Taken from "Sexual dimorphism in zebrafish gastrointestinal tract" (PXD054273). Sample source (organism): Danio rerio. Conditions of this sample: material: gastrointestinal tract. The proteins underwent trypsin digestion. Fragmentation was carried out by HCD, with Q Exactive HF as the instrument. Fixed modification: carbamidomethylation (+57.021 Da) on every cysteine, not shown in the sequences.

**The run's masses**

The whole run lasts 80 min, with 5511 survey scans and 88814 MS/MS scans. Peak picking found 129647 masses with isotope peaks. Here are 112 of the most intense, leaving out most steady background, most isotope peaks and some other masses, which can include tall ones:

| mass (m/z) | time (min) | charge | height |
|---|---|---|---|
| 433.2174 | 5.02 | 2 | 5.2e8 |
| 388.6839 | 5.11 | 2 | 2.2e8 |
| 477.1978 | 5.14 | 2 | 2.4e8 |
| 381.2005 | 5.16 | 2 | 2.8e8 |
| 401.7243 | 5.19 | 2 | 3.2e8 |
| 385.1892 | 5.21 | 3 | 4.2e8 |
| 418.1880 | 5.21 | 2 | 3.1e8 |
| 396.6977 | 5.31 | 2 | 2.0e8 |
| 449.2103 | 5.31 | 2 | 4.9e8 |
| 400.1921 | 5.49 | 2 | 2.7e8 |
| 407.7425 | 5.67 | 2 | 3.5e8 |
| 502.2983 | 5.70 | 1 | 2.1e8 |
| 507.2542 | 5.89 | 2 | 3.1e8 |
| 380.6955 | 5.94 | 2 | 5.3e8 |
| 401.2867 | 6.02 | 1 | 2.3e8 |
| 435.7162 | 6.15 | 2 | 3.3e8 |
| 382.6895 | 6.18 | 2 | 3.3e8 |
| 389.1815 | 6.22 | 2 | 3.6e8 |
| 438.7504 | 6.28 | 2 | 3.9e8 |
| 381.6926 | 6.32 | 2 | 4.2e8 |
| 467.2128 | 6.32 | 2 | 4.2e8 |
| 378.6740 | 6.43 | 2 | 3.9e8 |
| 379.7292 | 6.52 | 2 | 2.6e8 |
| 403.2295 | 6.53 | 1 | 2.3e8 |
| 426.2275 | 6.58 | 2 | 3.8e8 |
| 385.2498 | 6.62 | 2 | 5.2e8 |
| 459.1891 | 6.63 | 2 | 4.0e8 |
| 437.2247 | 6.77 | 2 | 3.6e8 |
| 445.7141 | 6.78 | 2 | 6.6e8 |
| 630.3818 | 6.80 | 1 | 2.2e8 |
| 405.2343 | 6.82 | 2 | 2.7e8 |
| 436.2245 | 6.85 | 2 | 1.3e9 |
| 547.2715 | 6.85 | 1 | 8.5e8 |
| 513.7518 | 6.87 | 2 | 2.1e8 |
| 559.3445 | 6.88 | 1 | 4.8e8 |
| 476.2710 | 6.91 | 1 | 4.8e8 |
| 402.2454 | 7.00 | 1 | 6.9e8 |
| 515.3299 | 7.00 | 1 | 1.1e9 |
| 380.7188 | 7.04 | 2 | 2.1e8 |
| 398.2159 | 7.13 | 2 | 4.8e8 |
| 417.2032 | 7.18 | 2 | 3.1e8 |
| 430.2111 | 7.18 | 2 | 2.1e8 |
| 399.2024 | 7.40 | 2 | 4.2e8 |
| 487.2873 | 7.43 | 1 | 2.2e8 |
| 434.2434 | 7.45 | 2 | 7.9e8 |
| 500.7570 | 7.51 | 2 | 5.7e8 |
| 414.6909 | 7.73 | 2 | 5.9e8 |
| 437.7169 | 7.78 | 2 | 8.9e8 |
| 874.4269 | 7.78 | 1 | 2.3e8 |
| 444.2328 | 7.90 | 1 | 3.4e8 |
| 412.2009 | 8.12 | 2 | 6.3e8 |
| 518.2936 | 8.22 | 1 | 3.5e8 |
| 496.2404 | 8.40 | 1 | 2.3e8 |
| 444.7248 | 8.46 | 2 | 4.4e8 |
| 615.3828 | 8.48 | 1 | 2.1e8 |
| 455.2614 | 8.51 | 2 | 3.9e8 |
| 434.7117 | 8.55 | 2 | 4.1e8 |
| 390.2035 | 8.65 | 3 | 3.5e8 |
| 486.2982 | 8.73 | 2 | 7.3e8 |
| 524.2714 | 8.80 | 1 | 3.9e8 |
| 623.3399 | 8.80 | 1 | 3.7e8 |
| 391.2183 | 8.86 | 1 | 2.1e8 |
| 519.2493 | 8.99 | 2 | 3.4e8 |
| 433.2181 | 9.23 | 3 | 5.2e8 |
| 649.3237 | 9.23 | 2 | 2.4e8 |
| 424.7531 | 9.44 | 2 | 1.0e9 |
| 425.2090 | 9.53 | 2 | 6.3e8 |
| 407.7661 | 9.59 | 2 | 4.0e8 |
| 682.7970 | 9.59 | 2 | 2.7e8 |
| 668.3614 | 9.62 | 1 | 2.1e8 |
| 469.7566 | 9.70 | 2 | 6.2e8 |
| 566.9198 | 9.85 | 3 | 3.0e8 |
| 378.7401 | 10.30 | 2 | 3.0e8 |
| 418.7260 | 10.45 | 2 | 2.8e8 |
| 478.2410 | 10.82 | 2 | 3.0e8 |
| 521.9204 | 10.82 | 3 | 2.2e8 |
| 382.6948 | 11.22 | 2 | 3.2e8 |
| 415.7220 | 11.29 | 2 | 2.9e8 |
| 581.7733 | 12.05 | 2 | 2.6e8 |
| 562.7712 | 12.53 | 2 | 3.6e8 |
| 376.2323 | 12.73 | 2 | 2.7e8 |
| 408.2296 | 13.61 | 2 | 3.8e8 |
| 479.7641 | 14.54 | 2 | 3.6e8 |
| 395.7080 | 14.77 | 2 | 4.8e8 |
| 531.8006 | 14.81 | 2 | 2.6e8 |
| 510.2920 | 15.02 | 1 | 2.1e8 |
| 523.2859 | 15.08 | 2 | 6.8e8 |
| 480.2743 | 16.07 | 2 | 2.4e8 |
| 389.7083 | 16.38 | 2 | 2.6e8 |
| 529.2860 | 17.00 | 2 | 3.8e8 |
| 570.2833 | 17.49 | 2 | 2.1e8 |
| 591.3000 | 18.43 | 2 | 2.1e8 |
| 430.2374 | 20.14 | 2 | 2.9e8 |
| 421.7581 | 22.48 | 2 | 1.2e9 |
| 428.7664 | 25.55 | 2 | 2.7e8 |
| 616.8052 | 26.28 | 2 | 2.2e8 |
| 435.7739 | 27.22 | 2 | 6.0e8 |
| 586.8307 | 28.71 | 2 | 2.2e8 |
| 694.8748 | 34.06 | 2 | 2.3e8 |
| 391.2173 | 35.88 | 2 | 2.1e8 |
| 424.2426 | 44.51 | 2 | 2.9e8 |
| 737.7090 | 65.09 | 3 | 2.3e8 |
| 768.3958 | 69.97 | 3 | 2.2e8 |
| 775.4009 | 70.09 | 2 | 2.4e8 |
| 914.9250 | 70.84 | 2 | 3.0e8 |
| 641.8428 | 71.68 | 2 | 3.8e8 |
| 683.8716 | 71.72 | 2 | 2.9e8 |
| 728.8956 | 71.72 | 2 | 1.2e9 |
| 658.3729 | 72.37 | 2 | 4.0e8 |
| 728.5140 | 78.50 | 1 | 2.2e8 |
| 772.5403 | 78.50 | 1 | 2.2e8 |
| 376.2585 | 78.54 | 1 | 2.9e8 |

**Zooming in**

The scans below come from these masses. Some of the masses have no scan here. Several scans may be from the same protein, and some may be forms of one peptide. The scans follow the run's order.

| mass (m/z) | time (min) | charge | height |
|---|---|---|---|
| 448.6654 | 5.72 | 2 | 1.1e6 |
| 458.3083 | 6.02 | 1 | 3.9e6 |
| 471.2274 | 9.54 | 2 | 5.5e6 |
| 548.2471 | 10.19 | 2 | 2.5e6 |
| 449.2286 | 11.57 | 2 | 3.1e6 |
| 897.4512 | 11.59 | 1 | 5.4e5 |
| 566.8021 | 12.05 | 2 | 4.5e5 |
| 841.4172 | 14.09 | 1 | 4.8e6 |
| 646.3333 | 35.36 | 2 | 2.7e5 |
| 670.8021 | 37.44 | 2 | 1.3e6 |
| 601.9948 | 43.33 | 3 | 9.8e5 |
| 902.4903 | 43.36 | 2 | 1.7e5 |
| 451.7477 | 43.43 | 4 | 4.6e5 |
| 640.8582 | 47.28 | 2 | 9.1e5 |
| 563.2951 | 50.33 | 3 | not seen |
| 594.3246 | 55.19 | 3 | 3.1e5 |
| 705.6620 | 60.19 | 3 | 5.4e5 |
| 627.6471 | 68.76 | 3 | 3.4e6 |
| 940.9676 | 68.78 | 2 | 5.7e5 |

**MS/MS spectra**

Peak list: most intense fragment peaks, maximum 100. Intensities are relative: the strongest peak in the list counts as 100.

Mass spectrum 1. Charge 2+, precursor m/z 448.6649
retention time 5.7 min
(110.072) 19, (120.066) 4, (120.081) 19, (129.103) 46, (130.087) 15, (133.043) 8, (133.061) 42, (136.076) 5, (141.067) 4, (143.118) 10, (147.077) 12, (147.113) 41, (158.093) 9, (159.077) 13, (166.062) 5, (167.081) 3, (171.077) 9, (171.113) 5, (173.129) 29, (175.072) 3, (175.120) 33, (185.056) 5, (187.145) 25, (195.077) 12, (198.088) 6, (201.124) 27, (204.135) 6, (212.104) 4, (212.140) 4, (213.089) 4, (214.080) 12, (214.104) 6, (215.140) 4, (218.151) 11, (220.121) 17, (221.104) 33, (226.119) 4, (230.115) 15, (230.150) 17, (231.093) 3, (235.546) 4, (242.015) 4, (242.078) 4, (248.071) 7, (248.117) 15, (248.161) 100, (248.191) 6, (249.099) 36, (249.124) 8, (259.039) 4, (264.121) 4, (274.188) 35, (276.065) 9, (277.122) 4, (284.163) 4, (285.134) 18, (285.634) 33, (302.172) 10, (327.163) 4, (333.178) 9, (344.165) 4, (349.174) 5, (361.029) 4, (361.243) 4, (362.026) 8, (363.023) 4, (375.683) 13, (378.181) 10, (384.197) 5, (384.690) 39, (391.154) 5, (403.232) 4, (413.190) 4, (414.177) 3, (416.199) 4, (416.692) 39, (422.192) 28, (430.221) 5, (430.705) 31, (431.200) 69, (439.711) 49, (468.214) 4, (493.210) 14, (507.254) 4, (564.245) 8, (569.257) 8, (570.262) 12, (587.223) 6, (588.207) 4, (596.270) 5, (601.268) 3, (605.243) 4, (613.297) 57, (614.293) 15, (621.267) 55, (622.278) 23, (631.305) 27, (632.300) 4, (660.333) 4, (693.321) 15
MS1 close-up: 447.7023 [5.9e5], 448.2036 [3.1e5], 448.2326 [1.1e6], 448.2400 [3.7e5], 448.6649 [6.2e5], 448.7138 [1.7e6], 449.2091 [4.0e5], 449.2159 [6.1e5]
What each peak is:
129.103  y1-H2O
130.087  y1-NH3
133.043  C(cam) immonium
147.113  y1
201.124  y2-NH3
218.151  y2
248.071  a2
276.065  b2
378.181  y3
391.154  y7^2
493.210  y4
564.245  y5
621.267  y6
First choice: DCGADCAK (0.90)
Protein: N-acetylneuraminate-9-phosphate synthase (nansb, Q5U3W7)

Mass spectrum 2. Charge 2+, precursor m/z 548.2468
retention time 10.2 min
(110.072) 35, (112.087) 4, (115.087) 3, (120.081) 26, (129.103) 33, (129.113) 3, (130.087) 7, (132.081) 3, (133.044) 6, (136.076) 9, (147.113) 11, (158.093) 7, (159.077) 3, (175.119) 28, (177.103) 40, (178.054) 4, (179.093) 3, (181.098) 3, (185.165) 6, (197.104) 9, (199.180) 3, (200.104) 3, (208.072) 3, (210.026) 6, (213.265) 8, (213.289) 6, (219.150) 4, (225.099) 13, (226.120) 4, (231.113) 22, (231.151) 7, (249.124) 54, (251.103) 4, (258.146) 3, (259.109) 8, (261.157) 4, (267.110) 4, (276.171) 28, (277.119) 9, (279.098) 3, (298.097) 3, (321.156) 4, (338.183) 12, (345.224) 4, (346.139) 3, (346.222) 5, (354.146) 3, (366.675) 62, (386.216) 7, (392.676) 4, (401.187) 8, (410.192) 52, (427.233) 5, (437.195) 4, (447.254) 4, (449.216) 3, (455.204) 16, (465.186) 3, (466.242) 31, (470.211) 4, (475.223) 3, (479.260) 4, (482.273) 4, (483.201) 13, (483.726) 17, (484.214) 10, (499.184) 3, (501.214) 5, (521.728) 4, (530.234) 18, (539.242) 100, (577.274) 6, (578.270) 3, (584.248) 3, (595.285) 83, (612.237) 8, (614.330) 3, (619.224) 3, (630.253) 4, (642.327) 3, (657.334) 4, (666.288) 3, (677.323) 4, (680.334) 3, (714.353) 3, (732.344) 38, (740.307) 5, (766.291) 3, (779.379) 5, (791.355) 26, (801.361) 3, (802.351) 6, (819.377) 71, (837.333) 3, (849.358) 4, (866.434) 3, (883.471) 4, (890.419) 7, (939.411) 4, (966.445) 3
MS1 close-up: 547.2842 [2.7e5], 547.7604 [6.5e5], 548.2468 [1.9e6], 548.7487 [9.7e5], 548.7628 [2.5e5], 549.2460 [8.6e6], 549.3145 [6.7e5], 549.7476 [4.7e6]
What each peak is:
110.072  H immonium
112.087  R-NH3 immonium
120.081  F immonium
129.113  R immonium
136.076  Y immonium
158.093  y1-NH3
175.119  y1
197.104  int(SH-CO)
225.099  int(SH)
249.124  a2
259.109  b2-H2O
267.110  int(HE)
277.119  b2
321.156  y2-NH3
338.183  y2
346.139  b3-H2O
366.675  y5^2
401.187  y6-H2O^2
410.192  y6^2
449.216  y3-NH3
466.242  y3
483.201  b4-H2O
483.726  y7^2
501.214  b4
539.242  prec-H2O^2
577.274  y4-H2O
595.285  y4
612.237  b5-H2O
630.253  b5
732.344  y5
740.307  b6-H2O
801.361  y6-H2O
802.351  y6-NH3
819.377  y6
966.445  y7
First choice: EFSHEQYR (0.99)
Protein: N-acetylneuraminate-9-phosphate synthase (nansb, Q5U3W7)

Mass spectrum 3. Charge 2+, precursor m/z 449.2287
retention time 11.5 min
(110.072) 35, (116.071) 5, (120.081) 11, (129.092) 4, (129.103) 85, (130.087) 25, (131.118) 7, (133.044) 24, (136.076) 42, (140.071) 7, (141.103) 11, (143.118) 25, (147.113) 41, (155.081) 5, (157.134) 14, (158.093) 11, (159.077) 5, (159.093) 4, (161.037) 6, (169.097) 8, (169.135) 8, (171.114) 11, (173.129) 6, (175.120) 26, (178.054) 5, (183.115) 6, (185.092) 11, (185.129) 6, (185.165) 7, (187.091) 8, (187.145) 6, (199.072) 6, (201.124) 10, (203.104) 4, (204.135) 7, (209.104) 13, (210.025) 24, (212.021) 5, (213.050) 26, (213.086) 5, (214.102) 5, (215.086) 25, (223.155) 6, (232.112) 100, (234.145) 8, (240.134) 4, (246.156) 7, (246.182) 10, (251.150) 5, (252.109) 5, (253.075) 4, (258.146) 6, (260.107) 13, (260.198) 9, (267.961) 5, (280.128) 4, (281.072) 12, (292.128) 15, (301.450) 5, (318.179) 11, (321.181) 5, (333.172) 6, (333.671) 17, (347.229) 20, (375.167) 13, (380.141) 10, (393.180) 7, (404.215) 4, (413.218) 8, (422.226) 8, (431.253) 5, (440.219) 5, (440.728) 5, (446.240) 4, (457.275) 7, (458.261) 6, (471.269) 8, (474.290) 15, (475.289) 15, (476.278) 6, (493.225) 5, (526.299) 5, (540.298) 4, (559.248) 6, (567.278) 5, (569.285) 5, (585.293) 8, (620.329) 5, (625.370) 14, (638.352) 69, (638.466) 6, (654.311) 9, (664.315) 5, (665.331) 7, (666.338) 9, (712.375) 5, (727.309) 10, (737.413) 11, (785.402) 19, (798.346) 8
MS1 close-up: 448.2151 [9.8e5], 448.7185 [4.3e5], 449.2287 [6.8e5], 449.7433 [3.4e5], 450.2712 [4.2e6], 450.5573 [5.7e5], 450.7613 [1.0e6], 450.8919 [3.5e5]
What each peak is:
129.103  y1-H2O
130.087  y1-NH3
133.044  a1
136.076  Y immonium
147.113  y1
232.112  a2
246.182  y2
260.107  b2
347.229  y3
375.167  int(YQT-H2O)
393.180  int(YQT)
440.219  prec-H2O^2
457.275  y4-H2O
458.261  y4-NH3
475.289  y4
638.352  y5
737.413  y6
First choice: CVYQTVK (0.99)
Protein: N-acetylneuraminate-9-phosphate synthase (nansb, Q5U3W7)

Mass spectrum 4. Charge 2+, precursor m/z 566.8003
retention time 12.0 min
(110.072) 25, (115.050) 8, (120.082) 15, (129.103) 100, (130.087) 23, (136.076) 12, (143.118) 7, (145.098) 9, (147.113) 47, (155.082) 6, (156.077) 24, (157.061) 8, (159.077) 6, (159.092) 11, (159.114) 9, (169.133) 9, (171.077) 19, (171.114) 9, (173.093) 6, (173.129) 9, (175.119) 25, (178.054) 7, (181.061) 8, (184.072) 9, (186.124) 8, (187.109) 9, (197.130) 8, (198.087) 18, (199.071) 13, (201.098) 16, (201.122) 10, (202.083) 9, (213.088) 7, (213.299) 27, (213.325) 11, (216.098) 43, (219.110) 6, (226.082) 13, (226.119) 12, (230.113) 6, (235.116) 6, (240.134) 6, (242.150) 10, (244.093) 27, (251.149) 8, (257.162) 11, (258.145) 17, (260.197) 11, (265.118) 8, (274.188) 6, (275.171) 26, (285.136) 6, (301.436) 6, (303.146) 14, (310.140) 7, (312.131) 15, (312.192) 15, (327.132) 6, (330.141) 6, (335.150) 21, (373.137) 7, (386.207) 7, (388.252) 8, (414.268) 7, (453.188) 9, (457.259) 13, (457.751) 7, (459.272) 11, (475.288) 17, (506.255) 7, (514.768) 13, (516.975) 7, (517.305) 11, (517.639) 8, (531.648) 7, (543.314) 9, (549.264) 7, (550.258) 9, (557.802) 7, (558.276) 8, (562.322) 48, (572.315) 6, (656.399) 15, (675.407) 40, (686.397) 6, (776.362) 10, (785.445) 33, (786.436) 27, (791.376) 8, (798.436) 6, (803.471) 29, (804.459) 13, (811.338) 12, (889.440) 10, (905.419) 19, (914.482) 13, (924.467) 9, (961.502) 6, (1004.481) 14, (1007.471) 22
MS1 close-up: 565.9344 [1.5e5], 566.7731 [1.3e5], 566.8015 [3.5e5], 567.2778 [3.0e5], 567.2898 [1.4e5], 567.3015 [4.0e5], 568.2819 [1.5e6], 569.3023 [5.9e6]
What each peak is:
115.050  b2
129.103  y1-H2O
130.087  y1-NH3
147.113  y1
184.072  b3-H2O
202.083  b3
257.162  y2-H2O
258.145  y2-NH3
275.171  y2
312.131  b4-H2O
330.141  b4
388.252  y3
457.259  y8-H2O^2
457.751  y8-NH3^2
475.288  y4
557.802  prec-H2O^2
562.322  y5
675.407  y6
785.445  y7-H2O
786.436  y7-NH3
803.471  y7
First choice: GGSQQLSSIQK (0.99)
Protein: Nck-associated protein 1-like (nckap1l, A9JRH8)

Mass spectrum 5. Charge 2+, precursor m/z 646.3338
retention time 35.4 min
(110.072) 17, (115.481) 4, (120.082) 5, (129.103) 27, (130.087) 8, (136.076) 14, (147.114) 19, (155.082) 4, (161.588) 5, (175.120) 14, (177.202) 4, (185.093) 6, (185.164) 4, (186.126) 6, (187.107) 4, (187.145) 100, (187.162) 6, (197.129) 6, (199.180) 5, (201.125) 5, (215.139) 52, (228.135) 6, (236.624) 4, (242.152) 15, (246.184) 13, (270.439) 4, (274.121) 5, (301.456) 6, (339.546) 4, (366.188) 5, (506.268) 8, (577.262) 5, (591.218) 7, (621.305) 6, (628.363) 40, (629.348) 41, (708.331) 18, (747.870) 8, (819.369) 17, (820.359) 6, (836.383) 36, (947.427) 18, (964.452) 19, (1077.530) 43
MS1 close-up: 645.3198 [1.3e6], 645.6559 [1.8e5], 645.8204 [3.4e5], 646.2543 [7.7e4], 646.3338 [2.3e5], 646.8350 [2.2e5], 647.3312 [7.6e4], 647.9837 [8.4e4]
What each peak is: no ion series assigned
First choice: no peptide assigned

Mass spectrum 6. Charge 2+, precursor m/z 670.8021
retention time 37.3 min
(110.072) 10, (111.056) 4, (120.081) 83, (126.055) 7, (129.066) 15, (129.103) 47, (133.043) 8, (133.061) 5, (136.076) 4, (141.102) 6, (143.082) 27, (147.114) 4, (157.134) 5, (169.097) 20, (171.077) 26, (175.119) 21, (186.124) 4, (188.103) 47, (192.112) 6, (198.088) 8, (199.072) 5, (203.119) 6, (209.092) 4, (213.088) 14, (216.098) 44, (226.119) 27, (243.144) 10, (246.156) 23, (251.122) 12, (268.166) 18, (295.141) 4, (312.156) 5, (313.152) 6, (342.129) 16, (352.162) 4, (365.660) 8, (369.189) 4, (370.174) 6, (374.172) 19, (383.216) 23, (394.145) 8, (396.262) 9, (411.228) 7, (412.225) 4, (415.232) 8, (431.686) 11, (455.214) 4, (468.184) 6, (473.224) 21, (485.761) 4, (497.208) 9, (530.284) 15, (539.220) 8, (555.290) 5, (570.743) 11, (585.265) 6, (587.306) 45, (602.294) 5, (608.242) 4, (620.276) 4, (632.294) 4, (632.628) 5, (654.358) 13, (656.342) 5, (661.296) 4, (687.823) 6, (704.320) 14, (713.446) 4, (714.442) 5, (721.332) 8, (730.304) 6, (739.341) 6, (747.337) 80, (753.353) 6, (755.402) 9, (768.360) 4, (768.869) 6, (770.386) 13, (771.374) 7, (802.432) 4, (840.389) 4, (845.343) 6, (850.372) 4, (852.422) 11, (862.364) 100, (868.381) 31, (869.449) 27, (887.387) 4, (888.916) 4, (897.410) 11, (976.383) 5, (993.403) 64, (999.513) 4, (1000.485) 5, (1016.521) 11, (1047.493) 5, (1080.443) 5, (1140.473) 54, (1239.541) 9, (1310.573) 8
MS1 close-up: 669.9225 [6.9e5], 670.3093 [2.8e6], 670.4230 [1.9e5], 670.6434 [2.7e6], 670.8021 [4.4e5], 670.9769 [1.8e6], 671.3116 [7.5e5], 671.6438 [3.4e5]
What each peak is:
110.072  H immonium
370.174  b8^2
455.214  y4-H2O
468.184  b5
473.224  y4
539.220  b6
608.242  b7-H2O
721.332  b8-H2O
739.341  b8
840.389  a9
850.372  b9-H2O
868.381  b9
First choice: GSDHAASLEPDEL (0.75)
Protein: N-acetylneuraminate-9-phosphate synthase (nansb, Q5U3W7), if the peptide is right

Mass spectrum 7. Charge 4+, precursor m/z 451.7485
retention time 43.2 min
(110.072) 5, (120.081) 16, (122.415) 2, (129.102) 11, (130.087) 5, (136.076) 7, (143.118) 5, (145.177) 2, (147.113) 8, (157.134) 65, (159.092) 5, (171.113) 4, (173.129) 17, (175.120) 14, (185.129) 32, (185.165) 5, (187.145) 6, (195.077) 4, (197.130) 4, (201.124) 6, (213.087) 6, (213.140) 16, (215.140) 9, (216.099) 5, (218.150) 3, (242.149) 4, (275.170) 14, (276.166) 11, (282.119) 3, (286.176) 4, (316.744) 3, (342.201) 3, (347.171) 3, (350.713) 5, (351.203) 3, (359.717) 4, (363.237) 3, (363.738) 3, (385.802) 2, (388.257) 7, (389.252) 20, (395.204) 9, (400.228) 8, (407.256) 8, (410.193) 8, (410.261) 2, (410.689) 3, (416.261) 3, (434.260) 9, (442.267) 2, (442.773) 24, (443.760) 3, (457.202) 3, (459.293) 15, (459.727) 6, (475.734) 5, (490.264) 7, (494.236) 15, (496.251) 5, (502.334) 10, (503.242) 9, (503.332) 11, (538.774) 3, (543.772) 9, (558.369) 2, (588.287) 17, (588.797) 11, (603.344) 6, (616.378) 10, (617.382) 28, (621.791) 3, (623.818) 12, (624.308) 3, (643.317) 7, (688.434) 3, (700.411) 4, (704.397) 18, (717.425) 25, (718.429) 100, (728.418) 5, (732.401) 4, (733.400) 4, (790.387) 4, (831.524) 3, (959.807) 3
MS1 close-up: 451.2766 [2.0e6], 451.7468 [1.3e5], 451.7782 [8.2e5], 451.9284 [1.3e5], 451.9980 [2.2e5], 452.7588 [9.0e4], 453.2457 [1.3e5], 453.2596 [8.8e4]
What each peak is:
110.072  H immonium
129.102  y1-H2O
130.087  y1-NH3
147.113  y1
201.124  y2-NH3
218.150  y2
275.170  y3
282.119  b3
388.257  y4
410.193  b8^2
442.267  y5-NH3
459.293  y5
459.727  b9^2
494.236  b10-H2O^2
503.242  b10^2
543.772  b11-H2O^2
558.369  y6
588.287  b12^2
623.818  b13^2
First choice: SGHETGIHVSVAAVALGAK (0.99)
Protein: N-acetylneuraminate-9-phosphate synthase (nansb, Q5U3W7)

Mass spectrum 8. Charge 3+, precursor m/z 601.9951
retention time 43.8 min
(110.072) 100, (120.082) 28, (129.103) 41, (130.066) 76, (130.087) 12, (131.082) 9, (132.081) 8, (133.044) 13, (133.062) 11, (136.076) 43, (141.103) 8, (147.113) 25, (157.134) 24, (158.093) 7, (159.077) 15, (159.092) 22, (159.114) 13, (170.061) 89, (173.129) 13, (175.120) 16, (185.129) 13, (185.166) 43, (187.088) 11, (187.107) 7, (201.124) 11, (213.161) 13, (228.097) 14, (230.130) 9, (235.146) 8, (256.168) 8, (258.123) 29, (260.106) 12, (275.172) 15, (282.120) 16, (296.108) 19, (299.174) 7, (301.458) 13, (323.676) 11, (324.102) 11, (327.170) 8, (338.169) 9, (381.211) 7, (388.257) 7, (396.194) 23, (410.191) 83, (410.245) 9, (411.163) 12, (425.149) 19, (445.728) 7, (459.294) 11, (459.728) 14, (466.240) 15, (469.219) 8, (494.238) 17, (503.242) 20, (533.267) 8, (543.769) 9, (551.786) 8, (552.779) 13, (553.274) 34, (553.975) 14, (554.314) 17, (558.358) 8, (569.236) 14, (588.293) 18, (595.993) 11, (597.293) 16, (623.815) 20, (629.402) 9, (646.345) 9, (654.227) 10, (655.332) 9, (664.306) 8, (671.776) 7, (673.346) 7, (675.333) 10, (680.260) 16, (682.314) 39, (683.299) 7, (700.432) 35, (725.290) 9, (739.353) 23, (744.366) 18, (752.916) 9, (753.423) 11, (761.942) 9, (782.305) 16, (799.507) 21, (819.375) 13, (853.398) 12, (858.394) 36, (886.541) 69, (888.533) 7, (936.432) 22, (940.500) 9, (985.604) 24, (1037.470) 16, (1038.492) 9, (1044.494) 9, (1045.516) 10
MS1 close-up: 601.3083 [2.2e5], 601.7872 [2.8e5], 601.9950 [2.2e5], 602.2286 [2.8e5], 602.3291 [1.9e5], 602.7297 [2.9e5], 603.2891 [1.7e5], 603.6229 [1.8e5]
Same neutral mass as scan 7, in a different charge state. The peaks in common include scan 7's b10^2, b12^2, b13^2, y1, y3, y4, y5 and y6.
What each peak is:
110.072  H immonium
129.103  y1-H2O
130.087  y1-NH3
147.113  y1
201.124  y2-NH3
275.172  y3
282.120  b3
388.257  y4
410.191  b8^2
411.163  b4
459.294  y5
459.728  b9^2
494.238  b10-H2O^2
503.242  b10^2
543.769  b11-H2O^2
552.779  b11^2
558.358  y6
569.236  b6
588.293  b12^2
595.993  prec-H2O^3
623.815  b13^2
629.402  y7
664.306  b7-H2O
673.346  b14^2
682.314  b7
700.432  y8
753.423  y16-NH3^2
761.942  y16^2
799.507  y9
819.375  b8
886.541  y10
985.604  y11
First choice: SGHETGIHVSVAAVALGAK (0.99)
Protein: N-acetylneuraminate-9-phosphate synthase (nansb, Q5U3W7)

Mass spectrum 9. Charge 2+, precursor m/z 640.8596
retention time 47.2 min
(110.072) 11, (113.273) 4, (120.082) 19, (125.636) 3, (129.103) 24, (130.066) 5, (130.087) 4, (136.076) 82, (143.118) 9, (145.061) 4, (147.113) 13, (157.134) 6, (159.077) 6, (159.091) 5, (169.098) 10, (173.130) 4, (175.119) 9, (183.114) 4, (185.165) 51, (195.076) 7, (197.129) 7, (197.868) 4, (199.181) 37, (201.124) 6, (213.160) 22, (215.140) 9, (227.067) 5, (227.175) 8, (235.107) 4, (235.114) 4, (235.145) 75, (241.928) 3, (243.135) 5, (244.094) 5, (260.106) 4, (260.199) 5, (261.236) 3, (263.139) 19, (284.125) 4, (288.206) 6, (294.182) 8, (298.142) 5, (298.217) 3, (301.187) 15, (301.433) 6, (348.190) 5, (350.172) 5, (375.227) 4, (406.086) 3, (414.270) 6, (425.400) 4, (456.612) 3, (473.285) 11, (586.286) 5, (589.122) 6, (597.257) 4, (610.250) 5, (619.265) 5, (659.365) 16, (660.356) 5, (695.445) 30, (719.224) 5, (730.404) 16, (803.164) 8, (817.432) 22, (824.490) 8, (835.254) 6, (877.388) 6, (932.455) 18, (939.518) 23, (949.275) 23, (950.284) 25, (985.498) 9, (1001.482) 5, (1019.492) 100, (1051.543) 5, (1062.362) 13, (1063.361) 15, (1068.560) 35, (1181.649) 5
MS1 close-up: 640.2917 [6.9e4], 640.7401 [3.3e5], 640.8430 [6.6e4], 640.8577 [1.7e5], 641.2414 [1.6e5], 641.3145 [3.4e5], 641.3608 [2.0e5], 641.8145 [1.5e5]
What each peak is:
129.103  y1-H2O
130.087  y1-NH3
147.113  y1
185.165  a2
213.160  b2
298.142  int(EPA)
301.187  y3
414.270  y4
695.445  y7
824.490  y8
939.518  y9
1068.560  y10
1181.649  y11
First choice: VLEDEPALLGPK (0.99)
Protein: Nck-associated protein 1-like (nckap1l, A9JRH8)

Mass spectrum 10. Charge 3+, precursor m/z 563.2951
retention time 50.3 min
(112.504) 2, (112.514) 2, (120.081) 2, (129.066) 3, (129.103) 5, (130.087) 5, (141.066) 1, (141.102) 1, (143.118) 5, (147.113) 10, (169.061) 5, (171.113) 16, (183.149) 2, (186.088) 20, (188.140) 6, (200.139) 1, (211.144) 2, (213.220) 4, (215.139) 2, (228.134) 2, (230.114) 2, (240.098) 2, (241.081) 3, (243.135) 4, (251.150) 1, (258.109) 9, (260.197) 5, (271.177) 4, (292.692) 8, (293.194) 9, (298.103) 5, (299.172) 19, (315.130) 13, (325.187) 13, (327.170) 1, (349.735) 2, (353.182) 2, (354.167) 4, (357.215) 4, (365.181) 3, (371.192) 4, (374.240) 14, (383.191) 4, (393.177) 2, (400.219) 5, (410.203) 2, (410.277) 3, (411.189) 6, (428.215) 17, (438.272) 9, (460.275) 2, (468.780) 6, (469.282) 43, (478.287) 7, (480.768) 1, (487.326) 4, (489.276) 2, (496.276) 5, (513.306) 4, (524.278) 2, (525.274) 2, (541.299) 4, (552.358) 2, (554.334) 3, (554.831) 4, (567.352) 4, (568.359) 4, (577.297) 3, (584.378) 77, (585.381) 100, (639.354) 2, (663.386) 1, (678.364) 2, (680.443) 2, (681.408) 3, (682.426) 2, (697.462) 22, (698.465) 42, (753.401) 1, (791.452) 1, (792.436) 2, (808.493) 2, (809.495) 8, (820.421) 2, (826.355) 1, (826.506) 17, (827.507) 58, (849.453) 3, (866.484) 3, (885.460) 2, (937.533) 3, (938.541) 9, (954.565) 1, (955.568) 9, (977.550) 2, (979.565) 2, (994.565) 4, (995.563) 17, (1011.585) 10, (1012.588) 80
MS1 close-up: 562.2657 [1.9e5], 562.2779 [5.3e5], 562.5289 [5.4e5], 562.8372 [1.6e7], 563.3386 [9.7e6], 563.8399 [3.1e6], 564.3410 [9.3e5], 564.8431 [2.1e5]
What each peak is:
129.103  y1-H2O
130.087  y1-NH3
147.113  y1
260.197  y2
292.692  y5^2
357.215  y3-NH3
374.240  y3
468.780  y8-H2O^2
487.326  y4
567.352  y5-NH3
584.378  y5
937.533  y8-NH3
954.565  y8
First choice: HTHTQELEQPINLK (0.60)
Protein: Interleukin-1 receptor accessory protein isoform X1 (il1rap, A0AC58HDZ4), if the peptide is right

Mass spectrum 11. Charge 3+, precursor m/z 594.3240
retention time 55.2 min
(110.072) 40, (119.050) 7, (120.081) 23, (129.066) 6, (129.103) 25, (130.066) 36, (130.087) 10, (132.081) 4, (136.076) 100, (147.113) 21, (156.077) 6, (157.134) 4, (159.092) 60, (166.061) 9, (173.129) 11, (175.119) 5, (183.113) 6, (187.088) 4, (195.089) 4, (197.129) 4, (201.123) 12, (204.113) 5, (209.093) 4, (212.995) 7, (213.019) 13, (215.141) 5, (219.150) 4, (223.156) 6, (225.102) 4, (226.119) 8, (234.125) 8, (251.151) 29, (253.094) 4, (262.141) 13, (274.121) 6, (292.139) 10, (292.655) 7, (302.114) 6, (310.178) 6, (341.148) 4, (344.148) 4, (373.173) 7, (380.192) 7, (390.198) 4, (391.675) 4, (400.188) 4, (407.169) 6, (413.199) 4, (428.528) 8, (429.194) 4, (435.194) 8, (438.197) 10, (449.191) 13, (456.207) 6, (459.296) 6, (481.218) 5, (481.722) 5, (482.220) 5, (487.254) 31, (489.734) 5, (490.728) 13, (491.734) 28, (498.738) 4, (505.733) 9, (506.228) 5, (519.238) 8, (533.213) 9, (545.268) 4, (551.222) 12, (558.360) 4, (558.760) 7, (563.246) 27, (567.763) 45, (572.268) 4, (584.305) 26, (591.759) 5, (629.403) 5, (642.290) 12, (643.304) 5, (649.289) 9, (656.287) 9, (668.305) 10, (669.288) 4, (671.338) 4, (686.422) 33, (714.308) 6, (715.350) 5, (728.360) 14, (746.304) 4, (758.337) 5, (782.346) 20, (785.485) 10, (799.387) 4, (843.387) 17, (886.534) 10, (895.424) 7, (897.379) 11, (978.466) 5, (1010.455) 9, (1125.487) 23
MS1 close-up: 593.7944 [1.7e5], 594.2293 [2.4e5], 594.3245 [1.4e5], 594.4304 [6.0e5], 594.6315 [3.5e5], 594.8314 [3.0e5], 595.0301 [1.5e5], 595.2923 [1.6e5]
What each peak is:
110.072  H immonium
129.103  y1-H2O
130.087  y1-NH3
147.113  y1
201.123  y2-NH3
391.675  b8^2
459.296  y5
489.734  b10-H2O^2
498.738  b10^2
558.360  y6
629.403  y7
668.305  b7
686.422  y8
782.346  b8
785.485  y9
886.534  y10
895.424  b9
978.466  b10-H2O
First choice: SGHESGINITVGAVALGAK (0.99)
Protein: a variant or close relative of N-acetylneuraminate-9-phosphate synthase (nansb, Q5U3W7)

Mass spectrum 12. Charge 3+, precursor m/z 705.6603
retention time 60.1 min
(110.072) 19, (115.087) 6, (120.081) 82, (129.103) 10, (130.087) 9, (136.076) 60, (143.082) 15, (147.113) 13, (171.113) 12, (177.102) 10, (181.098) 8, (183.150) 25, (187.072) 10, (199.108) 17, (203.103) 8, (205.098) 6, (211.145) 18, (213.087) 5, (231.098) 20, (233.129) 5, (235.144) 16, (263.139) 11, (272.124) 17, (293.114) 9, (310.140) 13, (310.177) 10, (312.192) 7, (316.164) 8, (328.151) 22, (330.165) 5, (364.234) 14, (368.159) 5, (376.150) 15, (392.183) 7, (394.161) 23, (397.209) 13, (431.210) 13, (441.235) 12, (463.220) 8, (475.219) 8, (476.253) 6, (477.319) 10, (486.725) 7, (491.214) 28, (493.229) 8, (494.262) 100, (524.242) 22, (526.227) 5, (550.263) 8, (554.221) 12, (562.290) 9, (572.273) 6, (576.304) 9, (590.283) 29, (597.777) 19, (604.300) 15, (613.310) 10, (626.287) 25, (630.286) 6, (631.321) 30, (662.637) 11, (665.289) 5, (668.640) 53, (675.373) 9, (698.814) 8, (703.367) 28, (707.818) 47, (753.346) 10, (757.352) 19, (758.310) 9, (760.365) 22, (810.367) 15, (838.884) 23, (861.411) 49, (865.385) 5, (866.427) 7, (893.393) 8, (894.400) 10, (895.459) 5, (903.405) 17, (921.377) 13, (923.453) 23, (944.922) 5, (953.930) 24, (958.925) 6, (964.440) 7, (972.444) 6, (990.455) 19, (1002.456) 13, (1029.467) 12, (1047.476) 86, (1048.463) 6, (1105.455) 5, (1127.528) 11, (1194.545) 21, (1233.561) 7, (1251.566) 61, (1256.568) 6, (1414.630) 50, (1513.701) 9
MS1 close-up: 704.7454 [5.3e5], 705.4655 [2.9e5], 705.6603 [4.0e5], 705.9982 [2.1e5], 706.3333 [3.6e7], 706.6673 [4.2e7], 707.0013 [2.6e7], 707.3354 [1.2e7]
What each peak is: no ion series assigned
First choice: none found

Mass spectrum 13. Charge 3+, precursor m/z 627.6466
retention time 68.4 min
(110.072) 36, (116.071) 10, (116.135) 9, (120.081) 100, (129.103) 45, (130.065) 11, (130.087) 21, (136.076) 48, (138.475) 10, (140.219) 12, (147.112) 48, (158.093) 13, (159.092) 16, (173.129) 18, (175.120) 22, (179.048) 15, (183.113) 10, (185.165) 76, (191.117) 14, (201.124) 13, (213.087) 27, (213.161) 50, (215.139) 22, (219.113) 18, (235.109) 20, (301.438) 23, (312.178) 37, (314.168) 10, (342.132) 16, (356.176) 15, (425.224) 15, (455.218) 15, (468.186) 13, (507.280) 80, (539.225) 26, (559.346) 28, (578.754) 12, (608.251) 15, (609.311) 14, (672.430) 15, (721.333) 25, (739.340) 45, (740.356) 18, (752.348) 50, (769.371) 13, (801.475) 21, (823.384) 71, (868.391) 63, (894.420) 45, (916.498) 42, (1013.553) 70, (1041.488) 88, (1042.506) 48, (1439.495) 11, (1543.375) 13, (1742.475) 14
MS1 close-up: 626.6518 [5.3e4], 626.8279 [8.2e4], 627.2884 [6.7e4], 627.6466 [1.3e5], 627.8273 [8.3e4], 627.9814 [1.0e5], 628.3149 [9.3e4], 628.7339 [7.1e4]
What each peak is:
110.072  H immonium
129.103  y1-H2O
130.087  y1-NH3
147.112  y1
342.132  int(EPD)
455.218  int(LEPD)
468.186  b5
507.280  y9^2
539.225  b6
559.346  y5
608.251  b7-H2O
672.430  y6
721.333  b8-H2O
739.340  b8
801.475  y7
868.391  b9
916.498  y8
1013.553  y9
First choice: GSDHAASLEPDELAELVK (0.99)
Protein: N-acetylneuraminate-9-phosphate synthase (nansb, Q5U3W7)

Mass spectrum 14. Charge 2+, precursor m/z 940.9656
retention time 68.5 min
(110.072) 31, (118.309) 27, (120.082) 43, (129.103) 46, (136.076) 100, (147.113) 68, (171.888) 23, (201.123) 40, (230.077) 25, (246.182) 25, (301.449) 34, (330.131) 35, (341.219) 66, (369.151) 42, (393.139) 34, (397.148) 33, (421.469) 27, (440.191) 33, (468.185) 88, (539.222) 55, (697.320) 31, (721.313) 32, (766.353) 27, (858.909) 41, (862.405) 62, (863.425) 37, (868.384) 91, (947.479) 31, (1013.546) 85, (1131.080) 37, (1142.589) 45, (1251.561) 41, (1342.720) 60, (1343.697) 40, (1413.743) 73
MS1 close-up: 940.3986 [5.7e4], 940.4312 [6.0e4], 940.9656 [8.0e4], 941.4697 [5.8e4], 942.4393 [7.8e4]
The same neutral mass as scan 13, in a different charge state and at about the same time. The peaks in common include that scan's b5, b6, b9, y1 and y9.
What each peak is:
110.072  H immonium
129.103  y1-H2O
147.113  y1
201.123  int(SL)
246.182  y2
369.151  a4
397.148  b4
440.191  a5
468.185  b5
539.222  b6
697.320  b14^2
721.313  b8-H2O
858.909  b17-H2O^2
868.384  b9
1013.546  y9
1142.589  y10
1342.720  y12
1413.743  y13
First choice: GSDHAASLEPDELAELVK (0.90)
Protein: N-acetylneuraminate-9-phosphate synthase (nansb, Q5U3W7)

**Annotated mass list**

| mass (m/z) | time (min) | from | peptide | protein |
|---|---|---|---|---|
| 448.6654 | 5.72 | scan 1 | DCGADCAK | nansb |
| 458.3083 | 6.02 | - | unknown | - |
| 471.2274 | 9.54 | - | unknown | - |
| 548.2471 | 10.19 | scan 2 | EFSHEQYR | nansb |
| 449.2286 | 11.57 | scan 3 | CVYQTVK | nansb |
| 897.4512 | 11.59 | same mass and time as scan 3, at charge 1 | CVYQTVK | nansb |
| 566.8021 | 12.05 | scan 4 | GGSQQLSSIQK | nckap1l |
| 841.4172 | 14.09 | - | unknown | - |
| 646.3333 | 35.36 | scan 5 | unknown | - |
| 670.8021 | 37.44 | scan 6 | GSDHAASLEPDEL (uncertain) | nansb, if the peptide is right |
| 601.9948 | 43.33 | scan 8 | SGHETGIHVSVAAVALGAK | nansb |
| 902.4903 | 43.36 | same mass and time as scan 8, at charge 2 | SGHETGIHVSVAAVALGAK | nansb |
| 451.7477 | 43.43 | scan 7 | SGHETGIHVSVAAVALGAK | nansb |
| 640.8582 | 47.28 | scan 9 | VLEDEPALLGPK | nckap1l |
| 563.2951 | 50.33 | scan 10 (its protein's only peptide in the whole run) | HTHTQELEQPINLK (uncertain) | il1rap, if the peptide is right (rests on one peptide) |
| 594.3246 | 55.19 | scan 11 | SGHESGINITVGAVALGAK | a variant or close relative of nansb |
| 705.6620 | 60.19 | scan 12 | unknown | - |
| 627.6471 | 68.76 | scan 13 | GSDHAASLEPDELAELVK | nansb |
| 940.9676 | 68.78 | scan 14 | GSDHAASLEPDELAELVK | nansb |

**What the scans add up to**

- Scans 1, 2, 3, 7, 8, 11, 13 and 14: 6 peptides of N-acetylneuraminate-9-phosphate synthase (nansb, Q5U3W7) or of its close relatives. Scan 6 may belong here too.
- Scans 4 and 9: 2 peptides of Nck-associated protein 1-like (nckap1l, A9JRH8). These scans cover residues 65-75 and 350-361 of its 1123 residues.